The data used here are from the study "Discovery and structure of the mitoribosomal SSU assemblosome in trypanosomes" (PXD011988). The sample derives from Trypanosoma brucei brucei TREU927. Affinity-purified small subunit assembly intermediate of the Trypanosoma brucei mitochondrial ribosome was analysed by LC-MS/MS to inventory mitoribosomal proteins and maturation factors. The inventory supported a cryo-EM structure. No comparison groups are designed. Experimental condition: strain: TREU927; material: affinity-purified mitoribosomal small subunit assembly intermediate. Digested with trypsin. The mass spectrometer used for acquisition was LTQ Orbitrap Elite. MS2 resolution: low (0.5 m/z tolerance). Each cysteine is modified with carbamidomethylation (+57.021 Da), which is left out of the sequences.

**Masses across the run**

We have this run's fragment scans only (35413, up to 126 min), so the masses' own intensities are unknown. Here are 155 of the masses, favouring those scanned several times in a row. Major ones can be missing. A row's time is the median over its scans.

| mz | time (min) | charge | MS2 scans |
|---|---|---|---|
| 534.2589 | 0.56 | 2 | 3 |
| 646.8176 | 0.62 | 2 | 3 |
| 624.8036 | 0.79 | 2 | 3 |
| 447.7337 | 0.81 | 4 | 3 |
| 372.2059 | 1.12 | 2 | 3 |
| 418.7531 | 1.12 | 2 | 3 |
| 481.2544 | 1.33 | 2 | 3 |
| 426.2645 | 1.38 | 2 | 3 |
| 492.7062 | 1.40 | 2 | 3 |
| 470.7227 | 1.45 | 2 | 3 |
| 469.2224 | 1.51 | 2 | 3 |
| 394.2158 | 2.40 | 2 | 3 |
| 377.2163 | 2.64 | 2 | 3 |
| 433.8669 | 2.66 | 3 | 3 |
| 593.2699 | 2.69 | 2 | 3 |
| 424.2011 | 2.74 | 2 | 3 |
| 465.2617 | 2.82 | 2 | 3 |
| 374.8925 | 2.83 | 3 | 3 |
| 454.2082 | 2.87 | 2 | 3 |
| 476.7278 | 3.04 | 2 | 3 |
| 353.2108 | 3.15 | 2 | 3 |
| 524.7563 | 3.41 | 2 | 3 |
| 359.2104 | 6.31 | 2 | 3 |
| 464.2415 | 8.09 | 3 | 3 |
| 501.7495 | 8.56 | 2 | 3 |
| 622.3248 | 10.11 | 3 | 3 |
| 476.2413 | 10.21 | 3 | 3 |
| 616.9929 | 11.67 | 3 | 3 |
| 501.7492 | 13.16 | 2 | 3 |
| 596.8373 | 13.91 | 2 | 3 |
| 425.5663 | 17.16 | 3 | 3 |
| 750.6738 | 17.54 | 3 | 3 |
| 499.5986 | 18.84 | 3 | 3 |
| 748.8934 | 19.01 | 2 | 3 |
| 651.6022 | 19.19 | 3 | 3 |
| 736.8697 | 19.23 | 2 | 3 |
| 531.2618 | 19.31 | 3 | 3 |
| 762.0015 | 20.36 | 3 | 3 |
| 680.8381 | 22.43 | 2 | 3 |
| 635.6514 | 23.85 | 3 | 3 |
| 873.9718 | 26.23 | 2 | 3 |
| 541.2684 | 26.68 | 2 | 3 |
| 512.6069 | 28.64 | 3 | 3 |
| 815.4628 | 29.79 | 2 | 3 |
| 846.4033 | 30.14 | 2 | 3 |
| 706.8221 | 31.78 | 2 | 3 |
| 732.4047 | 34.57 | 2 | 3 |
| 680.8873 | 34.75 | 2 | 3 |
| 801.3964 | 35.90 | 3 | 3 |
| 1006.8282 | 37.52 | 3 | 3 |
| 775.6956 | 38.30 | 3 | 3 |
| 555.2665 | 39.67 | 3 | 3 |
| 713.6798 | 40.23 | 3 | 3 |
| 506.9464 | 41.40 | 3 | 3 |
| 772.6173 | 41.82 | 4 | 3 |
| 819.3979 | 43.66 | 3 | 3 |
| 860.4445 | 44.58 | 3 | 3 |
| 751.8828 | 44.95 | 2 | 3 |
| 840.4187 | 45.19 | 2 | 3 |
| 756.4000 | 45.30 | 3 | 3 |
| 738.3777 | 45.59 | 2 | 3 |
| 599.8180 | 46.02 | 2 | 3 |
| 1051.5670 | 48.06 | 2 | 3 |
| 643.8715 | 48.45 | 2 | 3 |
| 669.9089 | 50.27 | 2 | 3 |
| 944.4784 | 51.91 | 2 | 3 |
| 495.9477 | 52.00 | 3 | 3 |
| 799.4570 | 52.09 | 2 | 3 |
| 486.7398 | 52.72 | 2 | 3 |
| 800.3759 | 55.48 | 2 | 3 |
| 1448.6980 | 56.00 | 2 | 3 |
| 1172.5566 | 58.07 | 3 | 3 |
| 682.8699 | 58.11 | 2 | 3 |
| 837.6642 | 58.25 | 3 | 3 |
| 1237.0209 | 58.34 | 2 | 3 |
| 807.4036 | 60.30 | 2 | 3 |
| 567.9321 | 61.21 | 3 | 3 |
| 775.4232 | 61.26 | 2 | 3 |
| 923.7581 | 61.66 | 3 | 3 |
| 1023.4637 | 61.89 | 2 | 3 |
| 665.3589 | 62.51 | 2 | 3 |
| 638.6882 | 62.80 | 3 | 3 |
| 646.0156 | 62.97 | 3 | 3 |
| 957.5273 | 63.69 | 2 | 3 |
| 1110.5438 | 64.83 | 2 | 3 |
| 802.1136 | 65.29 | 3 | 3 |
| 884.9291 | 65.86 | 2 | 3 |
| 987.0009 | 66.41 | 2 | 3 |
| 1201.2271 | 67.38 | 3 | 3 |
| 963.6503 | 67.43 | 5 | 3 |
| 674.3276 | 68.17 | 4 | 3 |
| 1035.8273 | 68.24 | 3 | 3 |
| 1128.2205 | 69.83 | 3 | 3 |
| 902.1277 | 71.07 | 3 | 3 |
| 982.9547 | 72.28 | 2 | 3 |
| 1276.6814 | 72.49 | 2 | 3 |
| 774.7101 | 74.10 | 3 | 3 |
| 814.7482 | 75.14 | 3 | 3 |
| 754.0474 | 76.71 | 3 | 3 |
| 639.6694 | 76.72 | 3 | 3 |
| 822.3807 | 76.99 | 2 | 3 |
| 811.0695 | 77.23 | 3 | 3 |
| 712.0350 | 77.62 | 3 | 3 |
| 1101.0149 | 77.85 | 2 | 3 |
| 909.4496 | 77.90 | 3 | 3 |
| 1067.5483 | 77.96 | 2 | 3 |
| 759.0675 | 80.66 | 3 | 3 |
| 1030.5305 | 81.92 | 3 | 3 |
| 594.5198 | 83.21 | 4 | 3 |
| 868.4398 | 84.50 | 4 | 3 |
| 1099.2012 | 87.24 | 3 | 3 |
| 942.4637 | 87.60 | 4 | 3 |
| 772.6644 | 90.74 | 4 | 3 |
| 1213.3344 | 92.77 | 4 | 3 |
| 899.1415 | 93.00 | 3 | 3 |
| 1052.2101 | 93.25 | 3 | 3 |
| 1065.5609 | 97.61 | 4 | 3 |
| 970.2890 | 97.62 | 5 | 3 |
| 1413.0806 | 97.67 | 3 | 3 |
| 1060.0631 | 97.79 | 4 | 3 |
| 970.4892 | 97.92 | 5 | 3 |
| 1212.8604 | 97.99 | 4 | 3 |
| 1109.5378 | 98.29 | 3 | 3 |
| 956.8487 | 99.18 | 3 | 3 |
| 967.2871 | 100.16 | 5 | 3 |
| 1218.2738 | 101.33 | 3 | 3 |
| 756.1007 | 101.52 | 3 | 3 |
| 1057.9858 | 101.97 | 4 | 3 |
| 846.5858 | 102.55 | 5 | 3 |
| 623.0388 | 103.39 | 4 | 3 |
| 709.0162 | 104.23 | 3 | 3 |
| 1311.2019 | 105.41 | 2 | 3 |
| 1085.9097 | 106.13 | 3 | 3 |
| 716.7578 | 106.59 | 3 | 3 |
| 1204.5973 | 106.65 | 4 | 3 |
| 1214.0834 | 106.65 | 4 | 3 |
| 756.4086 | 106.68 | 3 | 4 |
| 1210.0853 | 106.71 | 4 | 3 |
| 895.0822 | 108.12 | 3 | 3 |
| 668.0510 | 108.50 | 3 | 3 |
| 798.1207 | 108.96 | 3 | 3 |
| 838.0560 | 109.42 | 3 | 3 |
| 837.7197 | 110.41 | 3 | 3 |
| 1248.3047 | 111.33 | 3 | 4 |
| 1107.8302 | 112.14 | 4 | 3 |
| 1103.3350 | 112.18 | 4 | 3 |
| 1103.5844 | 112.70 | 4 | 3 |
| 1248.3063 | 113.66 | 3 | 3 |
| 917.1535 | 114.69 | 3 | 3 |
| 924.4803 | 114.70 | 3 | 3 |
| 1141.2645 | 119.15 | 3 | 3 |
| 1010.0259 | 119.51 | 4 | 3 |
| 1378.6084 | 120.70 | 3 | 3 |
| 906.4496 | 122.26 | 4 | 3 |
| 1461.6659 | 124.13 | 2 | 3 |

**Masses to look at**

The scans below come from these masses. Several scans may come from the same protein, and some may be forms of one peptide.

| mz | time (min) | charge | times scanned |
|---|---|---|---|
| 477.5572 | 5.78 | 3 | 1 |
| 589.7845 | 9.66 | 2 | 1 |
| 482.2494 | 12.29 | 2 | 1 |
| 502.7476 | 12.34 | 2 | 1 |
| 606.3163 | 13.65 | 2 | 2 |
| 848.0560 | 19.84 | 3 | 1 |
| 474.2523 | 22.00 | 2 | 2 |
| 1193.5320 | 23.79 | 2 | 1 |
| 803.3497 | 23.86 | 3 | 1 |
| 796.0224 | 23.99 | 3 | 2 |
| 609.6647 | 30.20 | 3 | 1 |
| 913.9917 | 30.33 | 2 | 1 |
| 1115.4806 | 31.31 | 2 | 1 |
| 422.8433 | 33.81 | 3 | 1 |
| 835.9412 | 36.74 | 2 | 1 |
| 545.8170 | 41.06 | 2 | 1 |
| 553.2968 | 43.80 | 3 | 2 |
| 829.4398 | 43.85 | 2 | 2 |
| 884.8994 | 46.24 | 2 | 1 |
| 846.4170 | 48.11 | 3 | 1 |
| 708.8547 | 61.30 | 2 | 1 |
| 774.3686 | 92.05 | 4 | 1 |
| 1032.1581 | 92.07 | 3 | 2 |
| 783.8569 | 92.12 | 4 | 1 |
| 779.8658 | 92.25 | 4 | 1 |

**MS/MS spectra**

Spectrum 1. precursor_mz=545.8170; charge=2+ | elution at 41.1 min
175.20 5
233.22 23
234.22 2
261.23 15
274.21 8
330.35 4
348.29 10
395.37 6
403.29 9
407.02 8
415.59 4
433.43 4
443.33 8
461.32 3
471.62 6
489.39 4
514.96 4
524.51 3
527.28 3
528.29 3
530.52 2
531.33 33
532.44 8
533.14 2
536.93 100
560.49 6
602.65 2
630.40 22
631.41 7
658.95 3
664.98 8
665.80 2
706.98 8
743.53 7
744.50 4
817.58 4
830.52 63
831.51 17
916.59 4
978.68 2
Interpretation: LFSLVQEVR
Estimated probability: 99%
Source protein: Uncharacterized protein (Tb05.1P6.750, Q57ZP8)
Fragment annotation: 175.20 [y1 +R] | 274.21 [y2 +V] | 403.29 [y3 +E] | 531.33 [y4 +Q] | 630.40 [y5 +V] | 743.53 [y6 +L] | 830.52 [y7 +S] | 489.39 [y8^2+ +F] | 261.23 [b2 +LF] | 348.29 [b3 +S] | 461.32 [b4 +L] | 560.49 [b5 +V] | 817.58 [b7 +QE] | 916.59 [b8 +V] | 407.02 [y7-H2O^2+] | 330.35 [b3-H2O] | 443.33 [b4-H2O] | 233.22 [a2] | 433.43 [a4] | 536.93 [precursor-H2O^2+] | 532.44 [y4 M+1] | 631.41 [y5 M+1] | 744.50 [y6 M+1] | 831.51 [y7 M+1]

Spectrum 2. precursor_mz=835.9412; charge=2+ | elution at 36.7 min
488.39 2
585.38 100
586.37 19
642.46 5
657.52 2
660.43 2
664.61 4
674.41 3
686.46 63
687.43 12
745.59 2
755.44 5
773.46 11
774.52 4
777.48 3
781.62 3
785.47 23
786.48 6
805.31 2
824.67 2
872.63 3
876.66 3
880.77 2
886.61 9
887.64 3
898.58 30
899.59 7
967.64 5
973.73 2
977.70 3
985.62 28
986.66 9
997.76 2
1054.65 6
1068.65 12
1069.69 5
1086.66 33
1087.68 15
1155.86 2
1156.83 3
Interpretation: LIECTGVLVTPPSER
Estimated probability: 99%
Source protein: Uncharacterized protein (Tb05.1P6.750, Q57ZP8)
Fragment annotation: 585.38 [y5] | 686.46 [y6 +T] | 785.47 [y7 +V] | 898.58 [y8 +L] | 997.76 [y9 +V] | 1054.65 [y10 +G] | 674.41 [b6] | 773.46 [b7 +V] | 886.61 [b8 +L] | 985.62 [b9 +V] | 1086.66 [b10 +T] | 755.44 [b7-H2O] | 967.64 [b9-H2O] | 1068.65 [b10-H2O] | 586.37 [y5 M+1] | 687.43 [y6 M+1] | 774.52 [b7 M+1] | 786.48 [y7 M+1] | 887.64 [b8 M+1] | 899.59 [y8 M+1] | 986.66 [b9 M+1] | 1069.69 [b10-H2O M+1] | 1087.68 [b10 M+1]

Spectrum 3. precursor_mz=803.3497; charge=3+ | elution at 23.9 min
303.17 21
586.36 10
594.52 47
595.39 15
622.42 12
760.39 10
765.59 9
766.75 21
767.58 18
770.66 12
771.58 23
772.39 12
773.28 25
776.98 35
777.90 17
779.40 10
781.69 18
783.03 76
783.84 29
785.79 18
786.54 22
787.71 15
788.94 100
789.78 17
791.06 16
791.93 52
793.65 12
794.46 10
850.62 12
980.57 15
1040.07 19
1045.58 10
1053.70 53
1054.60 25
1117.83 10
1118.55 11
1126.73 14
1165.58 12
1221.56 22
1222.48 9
Interpretation: no peptide assigned

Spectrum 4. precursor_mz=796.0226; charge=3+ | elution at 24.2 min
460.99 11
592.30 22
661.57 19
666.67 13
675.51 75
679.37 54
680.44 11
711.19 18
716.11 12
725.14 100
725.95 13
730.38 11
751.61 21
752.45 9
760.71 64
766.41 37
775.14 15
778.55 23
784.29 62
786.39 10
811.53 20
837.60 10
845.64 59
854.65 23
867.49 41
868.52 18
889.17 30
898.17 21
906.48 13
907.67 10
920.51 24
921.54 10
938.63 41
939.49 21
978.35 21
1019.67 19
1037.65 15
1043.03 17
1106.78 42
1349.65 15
Interpretation: RYEGGEDVLSDGAVATSSCEQR
Estimated probability: 90%
Source protein: Uncharacterized protein (Tb05.1P6.750, Q57ZP8)
Fragment annotation: 592.30 [y4] | 679.37 [y5 +S] | 766.41 [y6 +S] | 867.49 [y7 +T] | 938.63 [y8 +A] | 1037.65 [y9 +V] | 906.48 [b8] | 1019.67 [b9 +L] | 1349.65 [b13] | 675.51 [b13^2+] | 725.14 [b14^2+ +V] | 760.71 [b15^2+ +A] | 854.65 [b17^2+ +TS] | 898.17 [b18^2+ +S] | 978.35 [b19^2+ +C] | 920.51 [y8-H2O] | 666.67 [b13-H2O^2+] | 716.11 [b14-H2O^2+] | 751.61 [b15-H2O^2+] | 845.64 [b17-H2O^2+] | 889.17 [b18-H2O^2+] | 1106.78 [b21^2+ or b10] | 680.44 [y5 M+1] | 868.52 [y7 M+1] | 921.54 [y8-H2O M+1] | 939.49 [y8 M+1]

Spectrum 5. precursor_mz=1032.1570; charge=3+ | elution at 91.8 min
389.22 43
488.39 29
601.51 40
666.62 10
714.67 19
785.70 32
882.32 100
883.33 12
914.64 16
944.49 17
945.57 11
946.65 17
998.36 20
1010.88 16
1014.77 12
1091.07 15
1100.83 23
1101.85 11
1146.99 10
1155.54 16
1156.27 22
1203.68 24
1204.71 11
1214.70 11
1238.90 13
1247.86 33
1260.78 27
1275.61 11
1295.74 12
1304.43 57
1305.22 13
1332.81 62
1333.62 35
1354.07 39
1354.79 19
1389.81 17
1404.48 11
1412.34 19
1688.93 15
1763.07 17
Interpretation: FMADHTLQCVEPEFECWEALLVTLR
Estimated probability: 99%
Source protein: Uncharacterized protein (Tb05.1P6.750, Q57ZP8)
Fragment annotation: 389.22 [y3 +TLR] | 488.39 [y4 +V] | 601.51 [y5 +L] | 714.67 [y6 +L] | 785.70 [y7 +A] | 914.64 [y8 +E] | 1100.83 [y9 +W] | 1260.78 [y10 +C] | 1389.81 [y11 +E] | 1763.07 [y14 +PEF] | 882.32 [y14^2+] | 946.65 [y15^2+ +E] | 944.49 [b8] | 1203.68 [b10 +CV] | 1332.81 [b11 +E] | 998.36 [b16^2+] | 1091.07 [b17^2+ +W] | 1155.54 [b18^2+ +E] | 1304.43 [b21^2+ +ALL] | 1354.07 [b22^2+ +V] | 1404.48 [b23^2+ +T] | 945.57 [b8 M+1] | 1101.85 [y9 M+1] | 1204.71 [b10 M+1] | 1333.62 [b11 M+1]

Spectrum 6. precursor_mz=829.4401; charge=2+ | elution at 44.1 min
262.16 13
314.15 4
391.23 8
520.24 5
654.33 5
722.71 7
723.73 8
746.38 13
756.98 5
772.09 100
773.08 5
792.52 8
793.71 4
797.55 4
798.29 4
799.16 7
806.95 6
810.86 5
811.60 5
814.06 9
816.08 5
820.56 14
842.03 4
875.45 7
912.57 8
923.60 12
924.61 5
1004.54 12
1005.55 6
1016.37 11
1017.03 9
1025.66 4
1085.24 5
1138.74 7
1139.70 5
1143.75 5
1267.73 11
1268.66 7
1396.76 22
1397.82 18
Interpretation: DVVALREELIEESR
Estimated probability: 99%
Source protein: Uncharacterized protein (Tb05.1P6.750, Q57ZP8)
Fragment annotation: 262.16 [y2 +SR] | 391.23 [y3 +E] | 520.24 [y4 +E] | 746.38 [y6 +LI] | 875.45 [y7 +E] | 1004.54 [y8 +E] | 722.71 [y12^2+] | 772.09 [y13^2+ +V] | 314.15 [b3 +DVV] | 654.33 [b6 +ALR] | 912.57 [b8 +EE] | 1025.66 [b9 +L] | 1138.74 [b10 +I] | 1267.73 [b11 +E] | 1396.76 [b12 +E] | 820.56 [precursor-H2O^2+] | 1005.55 [y8 M+1] | 1139.70 [b10 M+1] | 1268.66 [b11 M+1] | 1397.82 [b12 M+1]

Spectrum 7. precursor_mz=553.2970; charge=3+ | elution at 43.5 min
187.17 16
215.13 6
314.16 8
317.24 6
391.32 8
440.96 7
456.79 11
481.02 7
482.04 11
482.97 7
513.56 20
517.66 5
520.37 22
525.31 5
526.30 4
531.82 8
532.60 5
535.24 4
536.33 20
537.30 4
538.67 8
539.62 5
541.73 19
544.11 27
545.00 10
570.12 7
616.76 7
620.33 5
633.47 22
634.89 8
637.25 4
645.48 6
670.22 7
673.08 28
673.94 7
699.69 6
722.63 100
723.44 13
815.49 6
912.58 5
Same neutral mass as scan 6, in a different charge state. The peaks in common include scan 6's b3, b8, y3, y4 and y12^2+.
Interpretation: DVVALREELIEESR
Estimated probability: 99%
Source protein: Uncharacterized protein (Tb05.1P6.750, Q57ZP8)
Fragment annotation: 391.32 [y3 +ESR] | 520.37 [y4 +E] | 633.47 [y5 +I] | 317.24 [y5^2+] | 673.08 [y11^2+] | 722.63 [y12^2+ +V] | 482.04 [y12^3+] | 215.13 [b2 +DV] | 314.16 [b3 +V] | 912.58 [b8] | 456.79 [b8^2+] | 513.56 [b9^2+ +L] | 570.12 [b10^2+ +I] | 187.17 [a2]

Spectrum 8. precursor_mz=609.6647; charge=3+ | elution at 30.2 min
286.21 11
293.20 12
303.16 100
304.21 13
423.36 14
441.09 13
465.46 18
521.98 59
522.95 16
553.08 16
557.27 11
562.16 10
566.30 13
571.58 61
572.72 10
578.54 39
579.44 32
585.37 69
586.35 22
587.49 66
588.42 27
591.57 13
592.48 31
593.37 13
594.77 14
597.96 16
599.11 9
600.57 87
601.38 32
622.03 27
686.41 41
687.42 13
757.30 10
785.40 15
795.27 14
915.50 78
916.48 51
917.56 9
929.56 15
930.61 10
Against scan 2, this peptide measures about 156.10 Da heavier. Recurring here: that scan's y5, y6 and y7. Moved by the same mass: that scan's b7 to 929.56 (b8 here).
Interpretation: RLIECTGVLVTPPSER
Estimated probability: 90%
Source protein: Uncharacterized protein (Tb05.1P6.750, Q57ZP8)
Fragment annotation: 585.37 [y5] | 293.20 [y5^2+] | 686.41 [y6 +T] | 785.40 [y7 +V] | 578.54 [y11^2+] | 929.56 [b8] | 465.46 [b8^2+] | 521.98 [b9^2+ +L] | 571.58 [b10^2+ +V] | 622.03 [b11^2+ +T] | 286.21 [y2-H2O] | 586.35 [y5 M+1] | 687.42 [y6 M+1] | 930.61 [b8 M+1]

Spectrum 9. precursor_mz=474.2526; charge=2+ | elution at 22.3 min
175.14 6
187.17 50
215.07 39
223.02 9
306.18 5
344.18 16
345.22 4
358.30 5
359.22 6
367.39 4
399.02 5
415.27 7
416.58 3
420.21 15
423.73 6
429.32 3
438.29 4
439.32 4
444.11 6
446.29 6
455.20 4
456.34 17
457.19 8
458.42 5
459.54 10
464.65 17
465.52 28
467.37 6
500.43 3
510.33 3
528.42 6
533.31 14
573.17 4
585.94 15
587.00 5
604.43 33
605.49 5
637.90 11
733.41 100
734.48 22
Interpretation: TLEALNMR
Estimated probability: 99%
Source protein: Uncharacterized protein (Tb05.1P6.750, Q57ZP8)
Fragment annotation: 175.14 [y1 +R] | 306.18 [y2 +M] | 420.21 [y3 +N] | 533.31 [y4 +L] | 604.43 [y5 +A] | 733.41 [y6 +E] | 367.39 [y6^2+] | 423.73 [y7^2+ +L] | 215.07 [b2 +TL] | 344.18 [b3 +E] | 415.27 [b4 +A] | 528.42 [b5 +L] | 510.33 [b5-H2O] | 187.17 [a2] | 465.52 [precursor-H2O^2+] | 605.49 [y5 M+1] | 734.48 [y6 M+1]

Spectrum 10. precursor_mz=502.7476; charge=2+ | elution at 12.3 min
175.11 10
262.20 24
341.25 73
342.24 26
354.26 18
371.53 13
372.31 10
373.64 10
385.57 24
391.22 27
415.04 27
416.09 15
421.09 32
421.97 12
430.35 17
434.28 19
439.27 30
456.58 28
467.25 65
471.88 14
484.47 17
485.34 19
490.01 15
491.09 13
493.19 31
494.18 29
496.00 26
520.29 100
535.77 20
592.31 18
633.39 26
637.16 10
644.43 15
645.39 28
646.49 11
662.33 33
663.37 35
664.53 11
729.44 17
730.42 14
Compared with scan 6, the neutral mass is about 653.39 Da lighter. Recurring here: scan 6's y2, y3 and y4. Shifted by that mass: scan 6's b10 to 485.34 (b4 here).
Interpretation: EELIEESR
Estimated probability: 99%
Source protein: Uncharacterized protein (Tb05.1P6.750, Q57ZP8)
Fragment annotation: 175.11 [y1 +R] | 262.20 [y2 +S] | 391.22 [y3 +E] | 520.29 [y4 +E] | 633.39 [y5 +I] | 485.34 [b4] | 729.44 [y6-NH3] | 354.26 [b3-H2O] | 467.25 [b4-H2O]

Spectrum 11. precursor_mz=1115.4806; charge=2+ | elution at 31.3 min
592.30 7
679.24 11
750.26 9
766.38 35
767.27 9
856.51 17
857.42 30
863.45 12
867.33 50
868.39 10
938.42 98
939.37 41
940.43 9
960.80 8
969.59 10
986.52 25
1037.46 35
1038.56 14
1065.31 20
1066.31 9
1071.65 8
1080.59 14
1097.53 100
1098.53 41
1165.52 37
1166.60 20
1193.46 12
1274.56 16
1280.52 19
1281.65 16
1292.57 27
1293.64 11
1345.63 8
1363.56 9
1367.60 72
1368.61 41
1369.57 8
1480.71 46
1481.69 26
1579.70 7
Against scan 4, this peptide measures about 156.10 Da lighter. Recurring here: that scan's y4, y5, y6, y7, y8 and y9. Shifted by that mass: scan 4's b8 to 750.26 (b7 here), b9 to 863.45 (b8 here), b13 to 1193.46 (b12 here).
Interpretation: YEGGEDVLSDGAVATSSCEQR
Estimated probability: 99%
Source protein: Uncharacterized protein (Tb05.1P6.750, Q57ZP8)
Fragment annotation: 592.30 [y4] | 679.24 [y5 +S] | 766.38 [y6 +S] | 867.33 [y7 +T] | 938.42 [y8 +A] | 1037.46 [y9 +V] | 1165.52 [y11 +GA] | 1280.52 [y12 +D] | 1367.60 [y13 +S] | 1480.71 [y14 +L] | 1579.70 [y15 +V] | 969.59 [y19^2+] | 750.26 [b7] | 863.45 [b8 +L] | 1065.31 [b10 +SD] | 1193.46 [b12 +GA] | 1292.57 [b13 +V] | 1363.56 [b14 +A] | 1274.56 [b13-H2O] | 1345.63 [b14-H2O] | 767.27 [y6 M+1] | 868.39 [y7 M+1] | 939.37 [y8 M+1] | 1038.56 [y9 M+1] | 1066.31 [b10 M+1] | 1166.60 [y11 M+1] | 1281.65 [y12 M+1] | 1293.64 [b13 M+1] | 1368.61 [y13 M+1] | 1481.69 [y14 M+1]

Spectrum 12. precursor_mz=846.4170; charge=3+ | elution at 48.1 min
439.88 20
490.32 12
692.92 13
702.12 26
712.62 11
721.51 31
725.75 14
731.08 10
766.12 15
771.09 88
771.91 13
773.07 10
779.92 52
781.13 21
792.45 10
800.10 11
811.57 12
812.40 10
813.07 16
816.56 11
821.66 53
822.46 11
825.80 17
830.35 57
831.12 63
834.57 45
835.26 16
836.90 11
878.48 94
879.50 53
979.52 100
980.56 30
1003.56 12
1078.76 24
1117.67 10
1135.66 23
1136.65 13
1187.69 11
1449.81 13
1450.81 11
Interpretation: SGQYEHIGMLAGGTGVTPMYQIAR
Estimated probability: 90%
Source protein: cytochrome-b5 reductase (Tb07.13M20.760, Q57Y80)
Fragment annotation: 878.48 [y7] | 439.88 [y7^2+] | 979.52 [y8 +T] | 490.32 [y8^2+] | 1078.76 [y9 +V] | 1135.66 [y10 +G] | 1003.56 [b9] | 1187.69 [b11 +LA] | 779.92 [b16^2+] | 830.35 [b17^2+ +T] | 1117.67 [y10-H2O] | 692.92 [b14-H2O^2+] | 721.51 [b15-H2O^2+] | 771.09 [b16-H2O^2+] | 821.66 [b17-H2O^2+] | 702.12 [b14^2+ or b6] | 879.50 [y7 M+1] | 980.56 [y8 M+1] | 1136.65 [y10 M+1]

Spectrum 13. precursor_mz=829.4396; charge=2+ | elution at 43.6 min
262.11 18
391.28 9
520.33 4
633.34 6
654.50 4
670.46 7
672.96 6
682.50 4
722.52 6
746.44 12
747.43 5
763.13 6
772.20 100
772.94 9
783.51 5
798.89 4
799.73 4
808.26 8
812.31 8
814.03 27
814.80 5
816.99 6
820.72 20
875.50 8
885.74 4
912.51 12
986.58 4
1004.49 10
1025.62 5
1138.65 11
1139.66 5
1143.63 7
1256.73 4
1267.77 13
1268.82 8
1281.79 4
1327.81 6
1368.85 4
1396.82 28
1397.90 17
The same precursor as scan 6. Recurring here: scan 6's y2, y3, y4, y6, y7, y8, y12^2+ and y13^2+.
Interpretation: DVVALREELIEESR
Estimated probability: 99%
Source protein: Uncharacterized protein (Tb05.1P6.750, Q57ZP8)
Fragment annotation: 262.11 [y2 +SR] | 391.28 [y3 +E] | 520.33 [y4 +E] | 633.34 [y5 +I] | 746.44 [y6 +L] | 875.50 [y7 +E] | 1004.49 [y8 +E] | 672.96 [y11^2+ +ALR] | 722.52 [y12^2+ +V] | 772.20 [y13^2+ +V] | 654.50 [b6] | 783.51 [b7 +E] | 912.51 [b8 +E] | 1025.62 [b9 +L] | 1138.65 [b10 +I] | 1267.77 [b11 +E] | 1396.82 [b12 +E] | 986.58 [y8-H2O] | 1143.63 [y9-NH3] | 1256.73 [y10-NH3] | 1327.81 [y11-NH3] | 763.13 [y13-H2O^2+] | 1368.85 [a12] | 820.72 [precursor-H2O^2+] | 747.43 [y6 M+1] | 1139.66 [b10 M+1] | 1268.82 [b11 M+1] | 1397.90 [b12 M+1]

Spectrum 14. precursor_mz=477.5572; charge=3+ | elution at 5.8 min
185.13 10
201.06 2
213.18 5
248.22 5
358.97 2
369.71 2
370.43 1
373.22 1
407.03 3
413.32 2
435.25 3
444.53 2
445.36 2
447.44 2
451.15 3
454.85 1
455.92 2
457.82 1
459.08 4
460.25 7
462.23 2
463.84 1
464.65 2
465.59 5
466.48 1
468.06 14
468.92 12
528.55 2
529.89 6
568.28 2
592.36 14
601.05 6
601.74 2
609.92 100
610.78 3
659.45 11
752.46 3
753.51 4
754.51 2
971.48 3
Interpretation: LVCVQDESHDTK
Estimated probability: 90%
Source protein: cytochrome-b5 reductase (Tb07.13M20.760, Q57Y80)
Fragment annotation: 248.22 [y2 +TK] | 529.89 [y9^2+] | 609.92 [y10^2+ +C] | 659.45 [y11^2+ +V] | 213.18 [b2 +LV] | 592.36 [b10^2+] | 185.13 [a2]

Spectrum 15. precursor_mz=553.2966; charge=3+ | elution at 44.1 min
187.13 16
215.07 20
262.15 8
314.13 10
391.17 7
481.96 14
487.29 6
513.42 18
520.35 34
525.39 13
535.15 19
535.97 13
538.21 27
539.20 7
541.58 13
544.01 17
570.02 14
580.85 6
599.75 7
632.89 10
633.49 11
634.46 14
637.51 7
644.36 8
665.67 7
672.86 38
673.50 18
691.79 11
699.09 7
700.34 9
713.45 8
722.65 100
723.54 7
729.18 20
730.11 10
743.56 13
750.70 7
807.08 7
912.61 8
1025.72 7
Same precursor as scan 7. Recurring here: scan 7's b9^2+, b10^2+, y3, y4, y5, y11^2+, y12^2+ and y12^3+.
Interpretation: DVVALREELIEESR
Estimated probability: 99%
Source protein: Uncharacterized protein (Tb05.1P6.750, Q57ZP8)
Fragment annotation: 262.15 [y2 +SR] | 391.17 [y3 +E] | 520.35 [y4 +E] | 633.49 [y5 +I] | 580.85 [y9^2+] | 672.86 [y11^2+ +AL] | 722.65 [y12^2+ +V] | 481.96 [y12^3+] | 215.07 [b2 +DV] | 314.13 [b3 +V] | 912.61 [b8] | 1025.72 [b9 +L] | 513.42 [b9^2+] | 570.02 [b10^2+ +I] | 634.46 [b11^2+ +E] | 699.09 [b12^2+ +E] | 713.45 [y12-H2O^2+] | 187.13 [a2]

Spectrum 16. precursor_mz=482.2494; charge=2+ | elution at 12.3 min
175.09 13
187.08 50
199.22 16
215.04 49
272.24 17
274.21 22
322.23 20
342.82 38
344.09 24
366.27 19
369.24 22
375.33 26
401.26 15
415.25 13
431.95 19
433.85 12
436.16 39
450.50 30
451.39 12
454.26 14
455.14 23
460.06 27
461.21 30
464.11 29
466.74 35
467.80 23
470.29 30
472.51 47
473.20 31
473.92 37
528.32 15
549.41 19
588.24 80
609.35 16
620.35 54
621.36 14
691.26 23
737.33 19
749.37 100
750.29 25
Compared with scan 9, this peptide measures about 15.99 Da heavier. Recurring here: that scan's b2, b3, b4, b5 and y1. Moved by the same mass: scan 9's y2 to 322.23, y3 to 436.16, y4 to 549.41, y5 to 620.35, y6 to 749.37.
Interpretation: TLEALNM[Oxidation]R
Estimated probability: 99%
Source protein: Uncharacterized protein (Tb05.1P6.750, Q57ZP8)
Fragment annotation: 175.09 [y1 +R] | 322.23 [y2 +M[Oxidation]] | 436.16 [y3 +N] | 549.41 [y4 +L] | 620.35 [y5 +A] | 749.37 [y6 +E] | 375.33 [y6^2+] | 431.95 [y7^2+ +L] | 215.04 [b2 +TL] | 344.09 [b3 +E] | 415.25 [b4 +A] | 528.32 [b5 +L] | 187.08 [a2] | 473.20 [precursor-H2O^2+] | 621.36 [y5 M+1] | 750.29 [y6 M+1]

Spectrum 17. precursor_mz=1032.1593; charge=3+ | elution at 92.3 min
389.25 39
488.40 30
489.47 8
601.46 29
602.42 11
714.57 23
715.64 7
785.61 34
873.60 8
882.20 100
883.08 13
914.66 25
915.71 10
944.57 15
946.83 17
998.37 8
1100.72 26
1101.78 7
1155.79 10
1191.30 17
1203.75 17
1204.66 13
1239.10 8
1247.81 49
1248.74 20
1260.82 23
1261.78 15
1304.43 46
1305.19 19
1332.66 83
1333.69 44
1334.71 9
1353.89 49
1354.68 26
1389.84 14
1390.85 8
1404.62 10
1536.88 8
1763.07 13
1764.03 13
The same precursor as scan 5. The peaks in common include scan 5's y7, y8, y9, y10, y11, y14, y14^2+ and y15^2+.
Interpretation: FMADHTLQCVEPEFECWEALLVTLR
Estimated probability: 90%
Source protein: Uncharacterized protein (Tb05.1P6.750, Q57ZP8)
Fragment annotation: 389.25 [y3 +TLR] | 488.40 [y4 +V] | 601.46 [y5 +L] | 714.57 [y6 +L] | 785.61 [y7 +A] | 914.66 [y8 +E] | 1100.72 [y9 +W] | 1260.82 [y10 +C] | 1389.84 [y11 +E] | 1536.88 [y12 +F] | 1763.07 [y14 +PE] | 882.20 [y14^2+] | 946.83 [y15^2+ +E] | 944.57 [b8] | 1203.75 [b10 +CV] | 1332.66 [b11 +E] | 998.37 [b16^2+] | 1155.79 [b18^2+ +WE] | 1191.30 [b19^2+ +A] | 1247.81 [b20^2+ +L] | 1304.43 [b21^2+ +L] | 1353.89 [b22^2+ +V] | 1404.62 [b23^2+ +T] | 489.47 [y4 M+1] | 915.71 [y8 M+1] | 1101.78 [y9 M+1] | 1204.66 [b10 M+1] | 1261.78 [y10 M+1] | 1333.69 [b11 M+1] | 1390.85 [y11 M+1] | 1764.03 [y14 M+1]

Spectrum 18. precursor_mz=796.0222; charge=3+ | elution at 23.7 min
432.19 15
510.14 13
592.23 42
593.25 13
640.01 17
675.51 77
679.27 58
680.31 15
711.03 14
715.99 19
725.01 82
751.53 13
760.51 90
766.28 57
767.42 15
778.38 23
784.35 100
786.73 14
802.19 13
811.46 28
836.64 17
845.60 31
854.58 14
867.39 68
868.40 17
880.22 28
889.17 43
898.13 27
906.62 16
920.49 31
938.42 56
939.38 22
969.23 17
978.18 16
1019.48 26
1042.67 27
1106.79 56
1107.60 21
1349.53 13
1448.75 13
Same precursor as scan 4. The peaks in common include scan 4's b17^2+, b18^2+, b19^2+, y4, y5, y6, y7 and y8.
Interpretation: RYEGGEDVLSDGAVATSSCEQR
Estimated probability: 99%
Source protein: Uncharacterized protein (Tb05.1P6.750, Q57ZP8)
Fragment annotation: 432.19 [y3 +EQR] | 592.23 [y4 +C] | 679.27 [y5 +S] | 766.28 [y6 +S] | 867.39 [y7 +T] | 938.42 [y8 +A] | 1019.48 [b9] | 510.14 [b9^2+] | 640.01 [b12^2+ +SDG] | 675.51 [b13^2+ +A] | 1448.75 [b14 +V] | 725.01 [b14^2+] | 760.51 [b15^2+ +A] | 854.58 [b17^2+ +TS] | 898.13 [b18^2+ +S] | 978.18 [b19^2+ +C] | 1042.67 [b20^2+ +E] | 1106.79 [b21^2+ +Q] | 715.99 [b14-H2O^2+] | 751.53 [b15-H2O^2+] | 845.60 [b17-H2O^2+] | 1349.53 [b13 or y13-H2O] | 593.25 [y4 M+1] | 680.31 [y5 M+1] | 767.42 [y6 M+1] | 868.40 [y7 M+1] | 939.38 [y8 M+1]

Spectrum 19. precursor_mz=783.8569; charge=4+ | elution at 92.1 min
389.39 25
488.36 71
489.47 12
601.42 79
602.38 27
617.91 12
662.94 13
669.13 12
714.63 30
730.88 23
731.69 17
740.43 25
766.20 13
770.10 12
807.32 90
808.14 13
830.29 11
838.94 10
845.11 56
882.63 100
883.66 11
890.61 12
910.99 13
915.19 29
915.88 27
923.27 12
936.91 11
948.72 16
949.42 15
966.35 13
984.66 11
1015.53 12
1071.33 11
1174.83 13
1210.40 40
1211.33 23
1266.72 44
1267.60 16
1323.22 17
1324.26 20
Interpretation: FMADHTLQCVEPEFECWEALLVTLR and a potassium ion in place of a proton (+37.956 Da), position not fixed by the fragments
Estimated probability: 40%
Source protein: Uncharacterized protein (Tb05.1P6.750, Q57ZP8), if the peptide is right
Fragment annotation: 389.39 [y3 +TLR] | 488.36 [y4 +V] | 601.42 [y5 +L] | 714.63 [y6 +L] | 936.91 [b15^2+] | 1174.83 [b18^2+ +CWE] | 1210.40 [b19^2+ +A] | 1266.72 [b20^2+ +L] | 1323.22 [b21^2+ +L] | 489.47 [y4 M+1] | 602.38 [y5 M+1]

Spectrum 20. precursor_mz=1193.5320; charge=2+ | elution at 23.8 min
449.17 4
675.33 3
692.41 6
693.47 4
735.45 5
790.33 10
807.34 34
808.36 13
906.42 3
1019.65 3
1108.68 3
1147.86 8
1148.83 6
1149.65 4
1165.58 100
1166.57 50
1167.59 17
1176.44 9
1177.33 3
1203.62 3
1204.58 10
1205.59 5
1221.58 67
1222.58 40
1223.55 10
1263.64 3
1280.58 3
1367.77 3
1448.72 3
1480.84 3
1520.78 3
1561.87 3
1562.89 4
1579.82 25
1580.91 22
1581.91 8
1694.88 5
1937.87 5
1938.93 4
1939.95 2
Against scan 11, this peptide measures about 156.10 Da heavier. Shared peaks include scan 11's y11, y12, y13, y14 and y15. Shifted by that mass: that scan's b7 to 906.42 (b8 here), b10 to 1221.58 (b11 here), b13 to 1448.72 (b14 here).
Interpretation: RYEGGEDVLSDGAVATSSCEQR
Estimated probability: 90%
Source protein: Uncharacterized protein (Tb05.1P6.750, Q57ZP8)
Fragment annotation: 1108.68 [y10] | 1165.58 [y11 +G] | 1280.58 [y12 +D] | 1367.77 [y13 +S] | 1480.84 [y14 +L] | 1579.82 [y15 +V] | 1694.88 [y16 +D] | 449.17 [b3 +RYE] | 692.41 [b6 +GGE] | 807.34 [b7 +D] | 906.42 [b8 +V] | 1221.58 [b11 +LSD] | 1448.72 [b14 +GAV] | 1263.64 [y12-NH3] | 1561.87 [y15-H2O] | 1562.89 [y15-NH3] | 675.33 [b6-NH3] | 790.33 [b7-NH3] | 1203.62 [b11-H2O] | 1204.58 [b11-NH3] | 808.36 [b7 M+1] | 1166.57 [y11 M+1] | 1205.59 [b11-NH3 M+1] | 1222.58 [b11 M+1] | 1580.91 [y15 M+1]

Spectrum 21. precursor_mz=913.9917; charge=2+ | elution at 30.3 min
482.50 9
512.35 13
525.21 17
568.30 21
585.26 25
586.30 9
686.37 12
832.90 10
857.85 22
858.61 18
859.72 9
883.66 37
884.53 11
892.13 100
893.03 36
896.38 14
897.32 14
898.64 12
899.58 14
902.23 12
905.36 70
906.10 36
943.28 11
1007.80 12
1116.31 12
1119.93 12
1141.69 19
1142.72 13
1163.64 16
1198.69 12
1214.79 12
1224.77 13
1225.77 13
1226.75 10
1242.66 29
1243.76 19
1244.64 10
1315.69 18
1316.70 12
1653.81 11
Relative to scan 2, this peptide measures about 156.10 Da heavier. Shared peaks include that scan's y5, y6 and y8. Moved by the same mass: scan 2's b9 to 1141.69 (b10 here), b10 to 1242.66 (b11 here).
Interpretation: RLIECTGVLVTPPSER
Estimated probability: 90%
Source protein: Uncharacterized protein (Tb05.1P6.750, Q57ZP8)
Fragment annotation: 585.26 [y5] | 686.37 [y6 +T] | 898.64 [y8 +LV] | 1315.69 [y12] | 512.35 [b4] | 1141.69 [b10] | 1242.66 [b11 +T] | 568.30 [y5-NH3] | 1653.81 [y15-NH3] | 1224.77 [b11-H2O] | 1225.77 [b11-NH3] | 905.36 [precursor-H2O^2+] | 586.30 [y5 M+1] | 1142.72 [b10 M+1] | 1226.75 [b11-NH3 M+1] | 1243.76 [b11 M+1] | 1316.70 [y12 M+1]

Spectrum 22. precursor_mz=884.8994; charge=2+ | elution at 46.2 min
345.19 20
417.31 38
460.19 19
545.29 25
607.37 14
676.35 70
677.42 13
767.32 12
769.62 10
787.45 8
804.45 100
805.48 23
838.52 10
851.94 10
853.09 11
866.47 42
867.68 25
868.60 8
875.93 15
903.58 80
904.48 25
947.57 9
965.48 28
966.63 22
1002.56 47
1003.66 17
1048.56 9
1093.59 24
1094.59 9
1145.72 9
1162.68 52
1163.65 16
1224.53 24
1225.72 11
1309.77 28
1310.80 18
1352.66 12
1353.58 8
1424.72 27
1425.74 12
Interpretation: CALDFCVVQMQGGGAR
Estimated probability: 99%
Source protein: Uncharacterized protein (Tb05.1P6.750, Q57ZP8)
Fragment annotation: 417.31 [y5] | 545.29 [y6 +Q] | 676.35 [y7 +M] | 804.45 [y8 +Q] | 903.58 [y9 +V] | 1002.56 [y10 +V] | 1162.68 [y11 +C] | 1309.77 [y12 +F] | 1424.72 [y13 +D] | 769.62 [y14^2+ +L] | 345.19 [b3 +CAL] | 460.19 [b4 +D] | 607.37 [b5 +F] | 767.32 [b6 +C] | 866.47 [b7 +V] | 965.48 [b8 +V] | 1093.59 [b9 +Q] | 1224.53 [b10 +M] | 1352.66 [b11 +Q] | 787.45 [y8-NH3] | 947.57 [b8-H2O] | 838.52 [a7] | 875.93 [precursor-H2O^2+] | 677.42 [y7 M+1] | 805.48 [y8 M+1] | 904.48 [y9 M+1] | 966.63 [b8 M+1] | 1003.66 [y10 M+1] | 1094.59 [b9 M+1] | 1163.65 [y11 M+1] | 1225.72 [b10 M+1] | 1310.80 [y12 M+1] | 1353.58 [b11 M+1] | 1425.74 [y13 M+1]

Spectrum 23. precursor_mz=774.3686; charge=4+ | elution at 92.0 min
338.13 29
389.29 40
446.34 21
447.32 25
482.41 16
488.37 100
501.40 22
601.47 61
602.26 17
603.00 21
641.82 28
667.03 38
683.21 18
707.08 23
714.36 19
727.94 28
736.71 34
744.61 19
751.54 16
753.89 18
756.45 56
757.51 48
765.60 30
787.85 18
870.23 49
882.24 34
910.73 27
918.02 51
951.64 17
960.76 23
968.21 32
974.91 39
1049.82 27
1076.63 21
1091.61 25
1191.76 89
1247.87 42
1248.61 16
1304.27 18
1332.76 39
The same neutral mass as scan 5, in a different charge state and at about the same time. Recurring here: scan 5's b11, b21^2+, y3, y4, y5, y6 and y14^2+.
Interpretation: FMADHTLQCVEPEFECWEALLVTLR
Estimated probability: 90%
Source protein: Uncharacterized protein (Tb05.1P6.750, Q57ZP8)
Fragment annotation: 389.29 [y3 +TLR] | 488.37 [y4 +V] | 601.47 [y5 +L] | 714.36 [y6 +L] | 882.24 [y14^2+] | 1332.76 [b11] | 667.03 [b11^2+] | 918.02 [b15^2+] | 1247.87 [b20^2+] | 1304.27 [b21^2+ +L] | 447.32 [b4-H2O]

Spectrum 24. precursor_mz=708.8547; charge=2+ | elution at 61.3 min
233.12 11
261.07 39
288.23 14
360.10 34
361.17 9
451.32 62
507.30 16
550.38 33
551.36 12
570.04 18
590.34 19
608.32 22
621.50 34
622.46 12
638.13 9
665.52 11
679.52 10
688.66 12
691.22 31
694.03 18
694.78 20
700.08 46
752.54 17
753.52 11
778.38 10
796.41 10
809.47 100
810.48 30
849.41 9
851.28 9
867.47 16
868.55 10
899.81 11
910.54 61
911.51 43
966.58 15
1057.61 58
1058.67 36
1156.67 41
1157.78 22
Interpretation: MEVFTGMAVYLR
Estimated probability: 99%
Source protein: Uncharacterized protein (Tb05.1P6.750, Q57ZP8)
Fragment annotation: 288.23 [y2 +LR] | 451.32 [y3 +Y] | 550.38 [y4 +V] | 621.50 [y5 +A] | 752.54 [y6 +M] | 809.47 [y7 +G] | 910.54 [y8 +T] | 1057.61 [y9 +F] | 1156.67 [y10 +V] | 261.07 [b2 +ME] | 360.10 [b3 +V] | 507.30 [b4 +F] | 608.32 [b5 +T] | 796.41 [b7 +GM] | 867.47 [b8 +A] | 966.58 [b9 +V] | 570.04 [y10-H2O^2+] | 590.34 [b5-H2O] | 778.38 [b7-H2O] | 849.41 [b8-H2O] | 233.12 [a2] | 700.08 [precursor-H2O^2+] | 361.17 [b3 M+1] | 551.36 [y4 M+1] | 622.46 [y5 M+1] | 810.48 [y7 M+1] | 868.55 [b8 M+1] | 911.51 [y8 M+1] | 1058.67 [y9 M+1] | 1157.78 [y10 M+1]

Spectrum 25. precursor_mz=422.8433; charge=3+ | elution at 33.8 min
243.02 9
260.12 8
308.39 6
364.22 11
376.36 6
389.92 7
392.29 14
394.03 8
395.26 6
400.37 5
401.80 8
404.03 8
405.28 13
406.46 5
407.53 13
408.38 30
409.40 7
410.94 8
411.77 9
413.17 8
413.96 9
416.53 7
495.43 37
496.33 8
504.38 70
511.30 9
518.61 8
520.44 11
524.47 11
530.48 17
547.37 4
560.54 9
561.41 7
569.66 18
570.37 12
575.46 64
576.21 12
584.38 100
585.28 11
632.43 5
Interpretation: no confident match

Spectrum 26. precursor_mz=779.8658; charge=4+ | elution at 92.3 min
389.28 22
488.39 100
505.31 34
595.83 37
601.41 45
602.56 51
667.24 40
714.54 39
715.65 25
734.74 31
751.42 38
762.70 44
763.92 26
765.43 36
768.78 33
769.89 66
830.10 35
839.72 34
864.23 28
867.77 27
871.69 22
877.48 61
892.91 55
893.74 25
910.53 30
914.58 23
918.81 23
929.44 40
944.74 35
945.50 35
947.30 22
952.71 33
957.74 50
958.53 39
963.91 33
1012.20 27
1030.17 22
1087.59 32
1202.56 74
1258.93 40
Relative to scan 17, the neutral mass is about 21.98 Da heavier. Shared peaks include scan 17's y3, y4, y5, y6 and y8. Moved by the same mass, divided by the ion's charge: scan 17's b20^2+ to 1258.93, y14^2+ to 892.91, y15^2+ to 957.74.
Interpretation: FMADHTLQCVEPEFECWEALLVTLR plus a sodium ion in place of a proton (+21.982 Da), site not determined
Estimated probability: 90%
Source protein: Uncharacterized protein (Tb05.1P6.750, Q57ZP8)
Fragment annotation: 389.28 [y3 +TLR] | 488.39 [y4 +V] | 601.41 [y5 +L] | 714.54 [y6 +L] | 914.58 [y8 +EA] | 768.78 [y12^2+] | 892.91 [y14^2+ +PE[Cation:Na]] | 957.74 [y15^2+ +E] | 602.56 [b10^2+] | 864.23 [b14^2+] | 1258.93 [b20^2+]

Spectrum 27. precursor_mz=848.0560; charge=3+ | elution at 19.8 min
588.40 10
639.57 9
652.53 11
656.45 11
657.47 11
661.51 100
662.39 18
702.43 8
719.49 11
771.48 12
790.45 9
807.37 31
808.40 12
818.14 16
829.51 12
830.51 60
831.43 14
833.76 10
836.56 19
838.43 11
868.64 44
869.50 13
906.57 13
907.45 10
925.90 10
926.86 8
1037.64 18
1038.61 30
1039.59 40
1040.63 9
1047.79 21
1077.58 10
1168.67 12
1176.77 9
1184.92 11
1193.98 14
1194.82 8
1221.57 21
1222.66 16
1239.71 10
Relative to scan 20, this peptide measures about 156.10 Da heavier. Recurring here: scan 20's b7, b8 and b11.
Interpretation: RYEGGEDVLSDGAVATSSCEQRR
Estimated probability: 90%
Source protein: Uncharacterized protein (Tb05.1P6.750, Q57ZP8)
Fragment annotation: 588.40 [y4] | 661.51 [y12^2+] | 868.64 [y16^2+] | 925.90 [y17^2+ +D] | 1047.79 [y20^2+ +GGE] | 807.37 [b7] | 906.57 [b8 +V] | 1221.57 [b11 +LSD] | 1077.58 [y9-NH3] | 1038.61 [y20-H2O^2+] | 1184.92 [b22^2+ or y22-H2O^2+] | 808.40 [b7 M+1] | 1222.66 [b11 M+1]

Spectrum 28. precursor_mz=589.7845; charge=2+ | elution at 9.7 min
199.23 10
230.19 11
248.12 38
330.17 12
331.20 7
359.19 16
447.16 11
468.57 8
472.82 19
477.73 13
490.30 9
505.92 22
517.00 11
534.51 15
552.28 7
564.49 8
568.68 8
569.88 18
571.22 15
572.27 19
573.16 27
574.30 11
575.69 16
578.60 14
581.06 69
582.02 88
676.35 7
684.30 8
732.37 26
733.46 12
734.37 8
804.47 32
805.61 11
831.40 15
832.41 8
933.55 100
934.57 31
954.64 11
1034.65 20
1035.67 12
Interpretation: FSLVCSNHSK
Estimated probability: 99%
Source protein: cytochrome-b5 reductase (Tb07.13M20.760, Q57Y80)
Fragment annotation: 572.27 [y5] | 732.37 [y6 +C] | 831.40 [y7 +V] | 472.82 [y8^2+ +L] | 447.16 [b4] | 330.17 [b3-H2O] | 676.35 [b6-H2O] | 581.06 [precursor-H2O^2+] | 733.46 [y6 M+1] | 832.41 [y7 M+1]

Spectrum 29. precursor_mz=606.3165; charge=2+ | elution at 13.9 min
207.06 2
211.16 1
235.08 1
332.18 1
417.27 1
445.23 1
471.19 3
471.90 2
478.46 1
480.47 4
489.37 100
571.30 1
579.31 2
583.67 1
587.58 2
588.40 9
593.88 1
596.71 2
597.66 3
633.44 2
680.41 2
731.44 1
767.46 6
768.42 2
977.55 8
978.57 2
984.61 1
Interpretation: AYPISTTTTTR
Estimated probability: 99%
Source protein: Uncharacterized protein (Tb05.1P6.750, Q57ZP8)
Fragment annotation: 579.31 [y5] | 680.41 [y6 +T] | 767.46 [y7 +S] | 977.55 [y9 +PI] | 489.37 [y9^2+] | 332.18 [b3 +AYP] | 445.23 [b4 +I] | 480.47 [y9-H2O^2+] | 207.06 [a2] | 768.42 [y7 M+1] | 978.57 [y9 M+1]

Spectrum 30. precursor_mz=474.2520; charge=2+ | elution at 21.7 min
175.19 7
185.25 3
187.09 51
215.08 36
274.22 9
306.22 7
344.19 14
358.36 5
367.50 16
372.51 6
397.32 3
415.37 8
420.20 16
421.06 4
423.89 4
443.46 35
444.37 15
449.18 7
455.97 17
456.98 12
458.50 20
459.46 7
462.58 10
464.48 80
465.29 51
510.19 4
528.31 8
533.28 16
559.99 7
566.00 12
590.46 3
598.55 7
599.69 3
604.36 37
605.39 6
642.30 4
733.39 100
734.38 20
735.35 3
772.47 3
The same precursor as scan 9. Shared peaks include that scan's y1, y2, y3, y4, y5, y6, y6^2+ and y7^2+.
Interpretation: TLEALNMR
Estimated probability: 99%
Source protein: Uncharacterized protein (Tb05.1P6.750, Q57ZP8)
Fragment annotation: 175.19 [y1 +R] | 306.22 [y2 +M] | 420.20 [y3 +N] | 533.28 [y4 +L] | 604.36 [y5 +A] | 733.39 [y6 +E] | 367.50 [y6^2+] | 423.89 [y7^2+ +L] | 215.08 [b2 +TL] | 344.19 [b3 +E] | 528.31 [b5 +AL] | 642.30 [b6 +N] | 397.32 [b4-H2O] | 187.09 [a2] | 421.06 [y3 M+1] | 605.39 [y5 M+1] | 734.38 [y6 M+1]

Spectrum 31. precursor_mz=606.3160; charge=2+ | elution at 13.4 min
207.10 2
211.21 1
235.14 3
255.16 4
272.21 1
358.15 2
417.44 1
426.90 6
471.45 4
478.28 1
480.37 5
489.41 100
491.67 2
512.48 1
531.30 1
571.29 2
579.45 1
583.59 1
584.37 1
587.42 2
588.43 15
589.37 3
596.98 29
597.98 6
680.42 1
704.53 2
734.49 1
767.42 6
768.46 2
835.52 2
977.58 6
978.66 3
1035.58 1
The same precursor as scan 29. The peaks in common include that scan's y7, y9 and y9^2+.
Interpretation: AYPISTTTTTR
Estimated probability: 99%
Source protein: Uncharacterized protein (Tb05.1P6.750, Q57ZP8)
Fragment annotation: 478.28 [y4] | 767.42 [y7 +STT] | 977.58 [y9 +PI] | 489.41 [y9^2+] | 235.14 [b2 +AY] | 480.37 [y9-H2O^2+] | 207.10 [a2] | 596.98 [precursor-H2O^2+] | 768.46 [y7 M+1] | 978.66 [y9 M+1]

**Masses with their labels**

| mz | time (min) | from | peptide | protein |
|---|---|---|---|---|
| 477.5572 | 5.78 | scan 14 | LVCVQDESHDTK | Tb07.13M20.760 |
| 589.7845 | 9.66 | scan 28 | FSLVCSNHSK | Tb07.13M20.760 |
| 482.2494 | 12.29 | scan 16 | TLEALNM[Oxidation]R | Tb05.1P6.750 |
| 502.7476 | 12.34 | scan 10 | EELIEESR | Tb05.1P6.750 |
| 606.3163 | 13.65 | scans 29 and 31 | AYPISTTTTTR | Tb05.1P6.750 |
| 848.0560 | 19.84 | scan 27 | RYEGGEDVLSDGAVATSSCEQRR | Tb05.1P6.750 |
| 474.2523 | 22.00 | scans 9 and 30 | TLEALNMR | Tb05.1P6.750 |
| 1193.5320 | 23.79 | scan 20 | RYEGGEDVLSDGAVATSSCEQR | Tb05.1P6.750 |
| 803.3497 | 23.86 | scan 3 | no label | - |
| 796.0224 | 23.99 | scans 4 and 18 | RYEGGEDVLSDGAVATSSCEQR | Tb05.1P6.750 |
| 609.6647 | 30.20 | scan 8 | RLIECTGVLVTPPSER | Tb05.1P6.750 |
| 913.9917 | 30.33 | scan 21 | RLIECTGVLVTPPSER | Tb05.1P6.750 |
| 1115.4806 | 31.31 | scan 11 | YEGGEDVLSDGAVATSSCEQR | Tb05.1P6.750 |
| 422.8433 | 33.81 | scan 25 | no label | - |
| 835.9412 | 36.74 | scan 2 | LIECTGVLVTPPSER | Tb05.1P6.750 |
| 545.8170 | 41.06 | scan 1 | LFSLVQEVR | Tb05.1P6.750 |
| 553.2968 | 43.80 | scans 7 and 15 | DVVALREELIEESR | Tb05.1P6.750 |
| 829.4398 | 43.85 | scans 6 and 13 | DVVALREELIEESR | Tb05.1P6.750 |
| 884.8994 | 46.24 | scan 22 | CALDFCVVQMQGGGAR | Tb05.1P6.750 |
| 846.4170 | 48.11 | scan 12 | SGQYEHIGMLAGGTGVTPMYQIAR | Tb07.13M20.760 |
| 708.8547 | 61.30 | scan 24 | MEVFTGMAVYLR | Tb05.1P6.750 |
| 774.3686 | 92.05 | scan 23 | FMADHTLQCVEPEFECWEALLVTLR | Tb05.1P6.750 |
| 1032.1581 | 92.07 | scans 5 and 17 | FMADHTLQCVEPEFECWEALLVTLR | Tb05.1P6.750 |
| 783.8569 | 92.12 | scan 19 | FMADHTLQCVEPEFECWEALLVTLR and a potassium ion in place of a proton (+37.956 Da), position not fixed by the fragments (only a guess) | Tb05.1P6.750, if the peptide is right |
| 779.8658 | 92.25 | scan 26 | FMADHTLQCVEPEFECWEALLVTLR plus a sodium ion in place of a proton (+21.982 Da), site not determined | Tb05.1P6.750 |

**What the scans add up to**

- Scans 1, 2, 4, 5, 6, 7, 8, 9, 10, 11, 13, 15, 16, 17, 18, 20, 21, 22, 23, 24, 26, 27, 29, 30 and 31: 13 peptides of Uncharacterized protein (Tb05.1P6.750, Q57ZP8). These scans cover residues 410-420, 444-451, 457-472, 479-490, 497-519, 536-544, 550-590 and 603-616 of its 631 residues. Scan 19 may belong here too.
- Scans 12, 14 and 28: 3 peptides of cytochrome-b5 reductase (Tb07.13M20.760, Q57Y80). These scans cover residues 44-55, 142-165 and 177-186 of its 287 residues.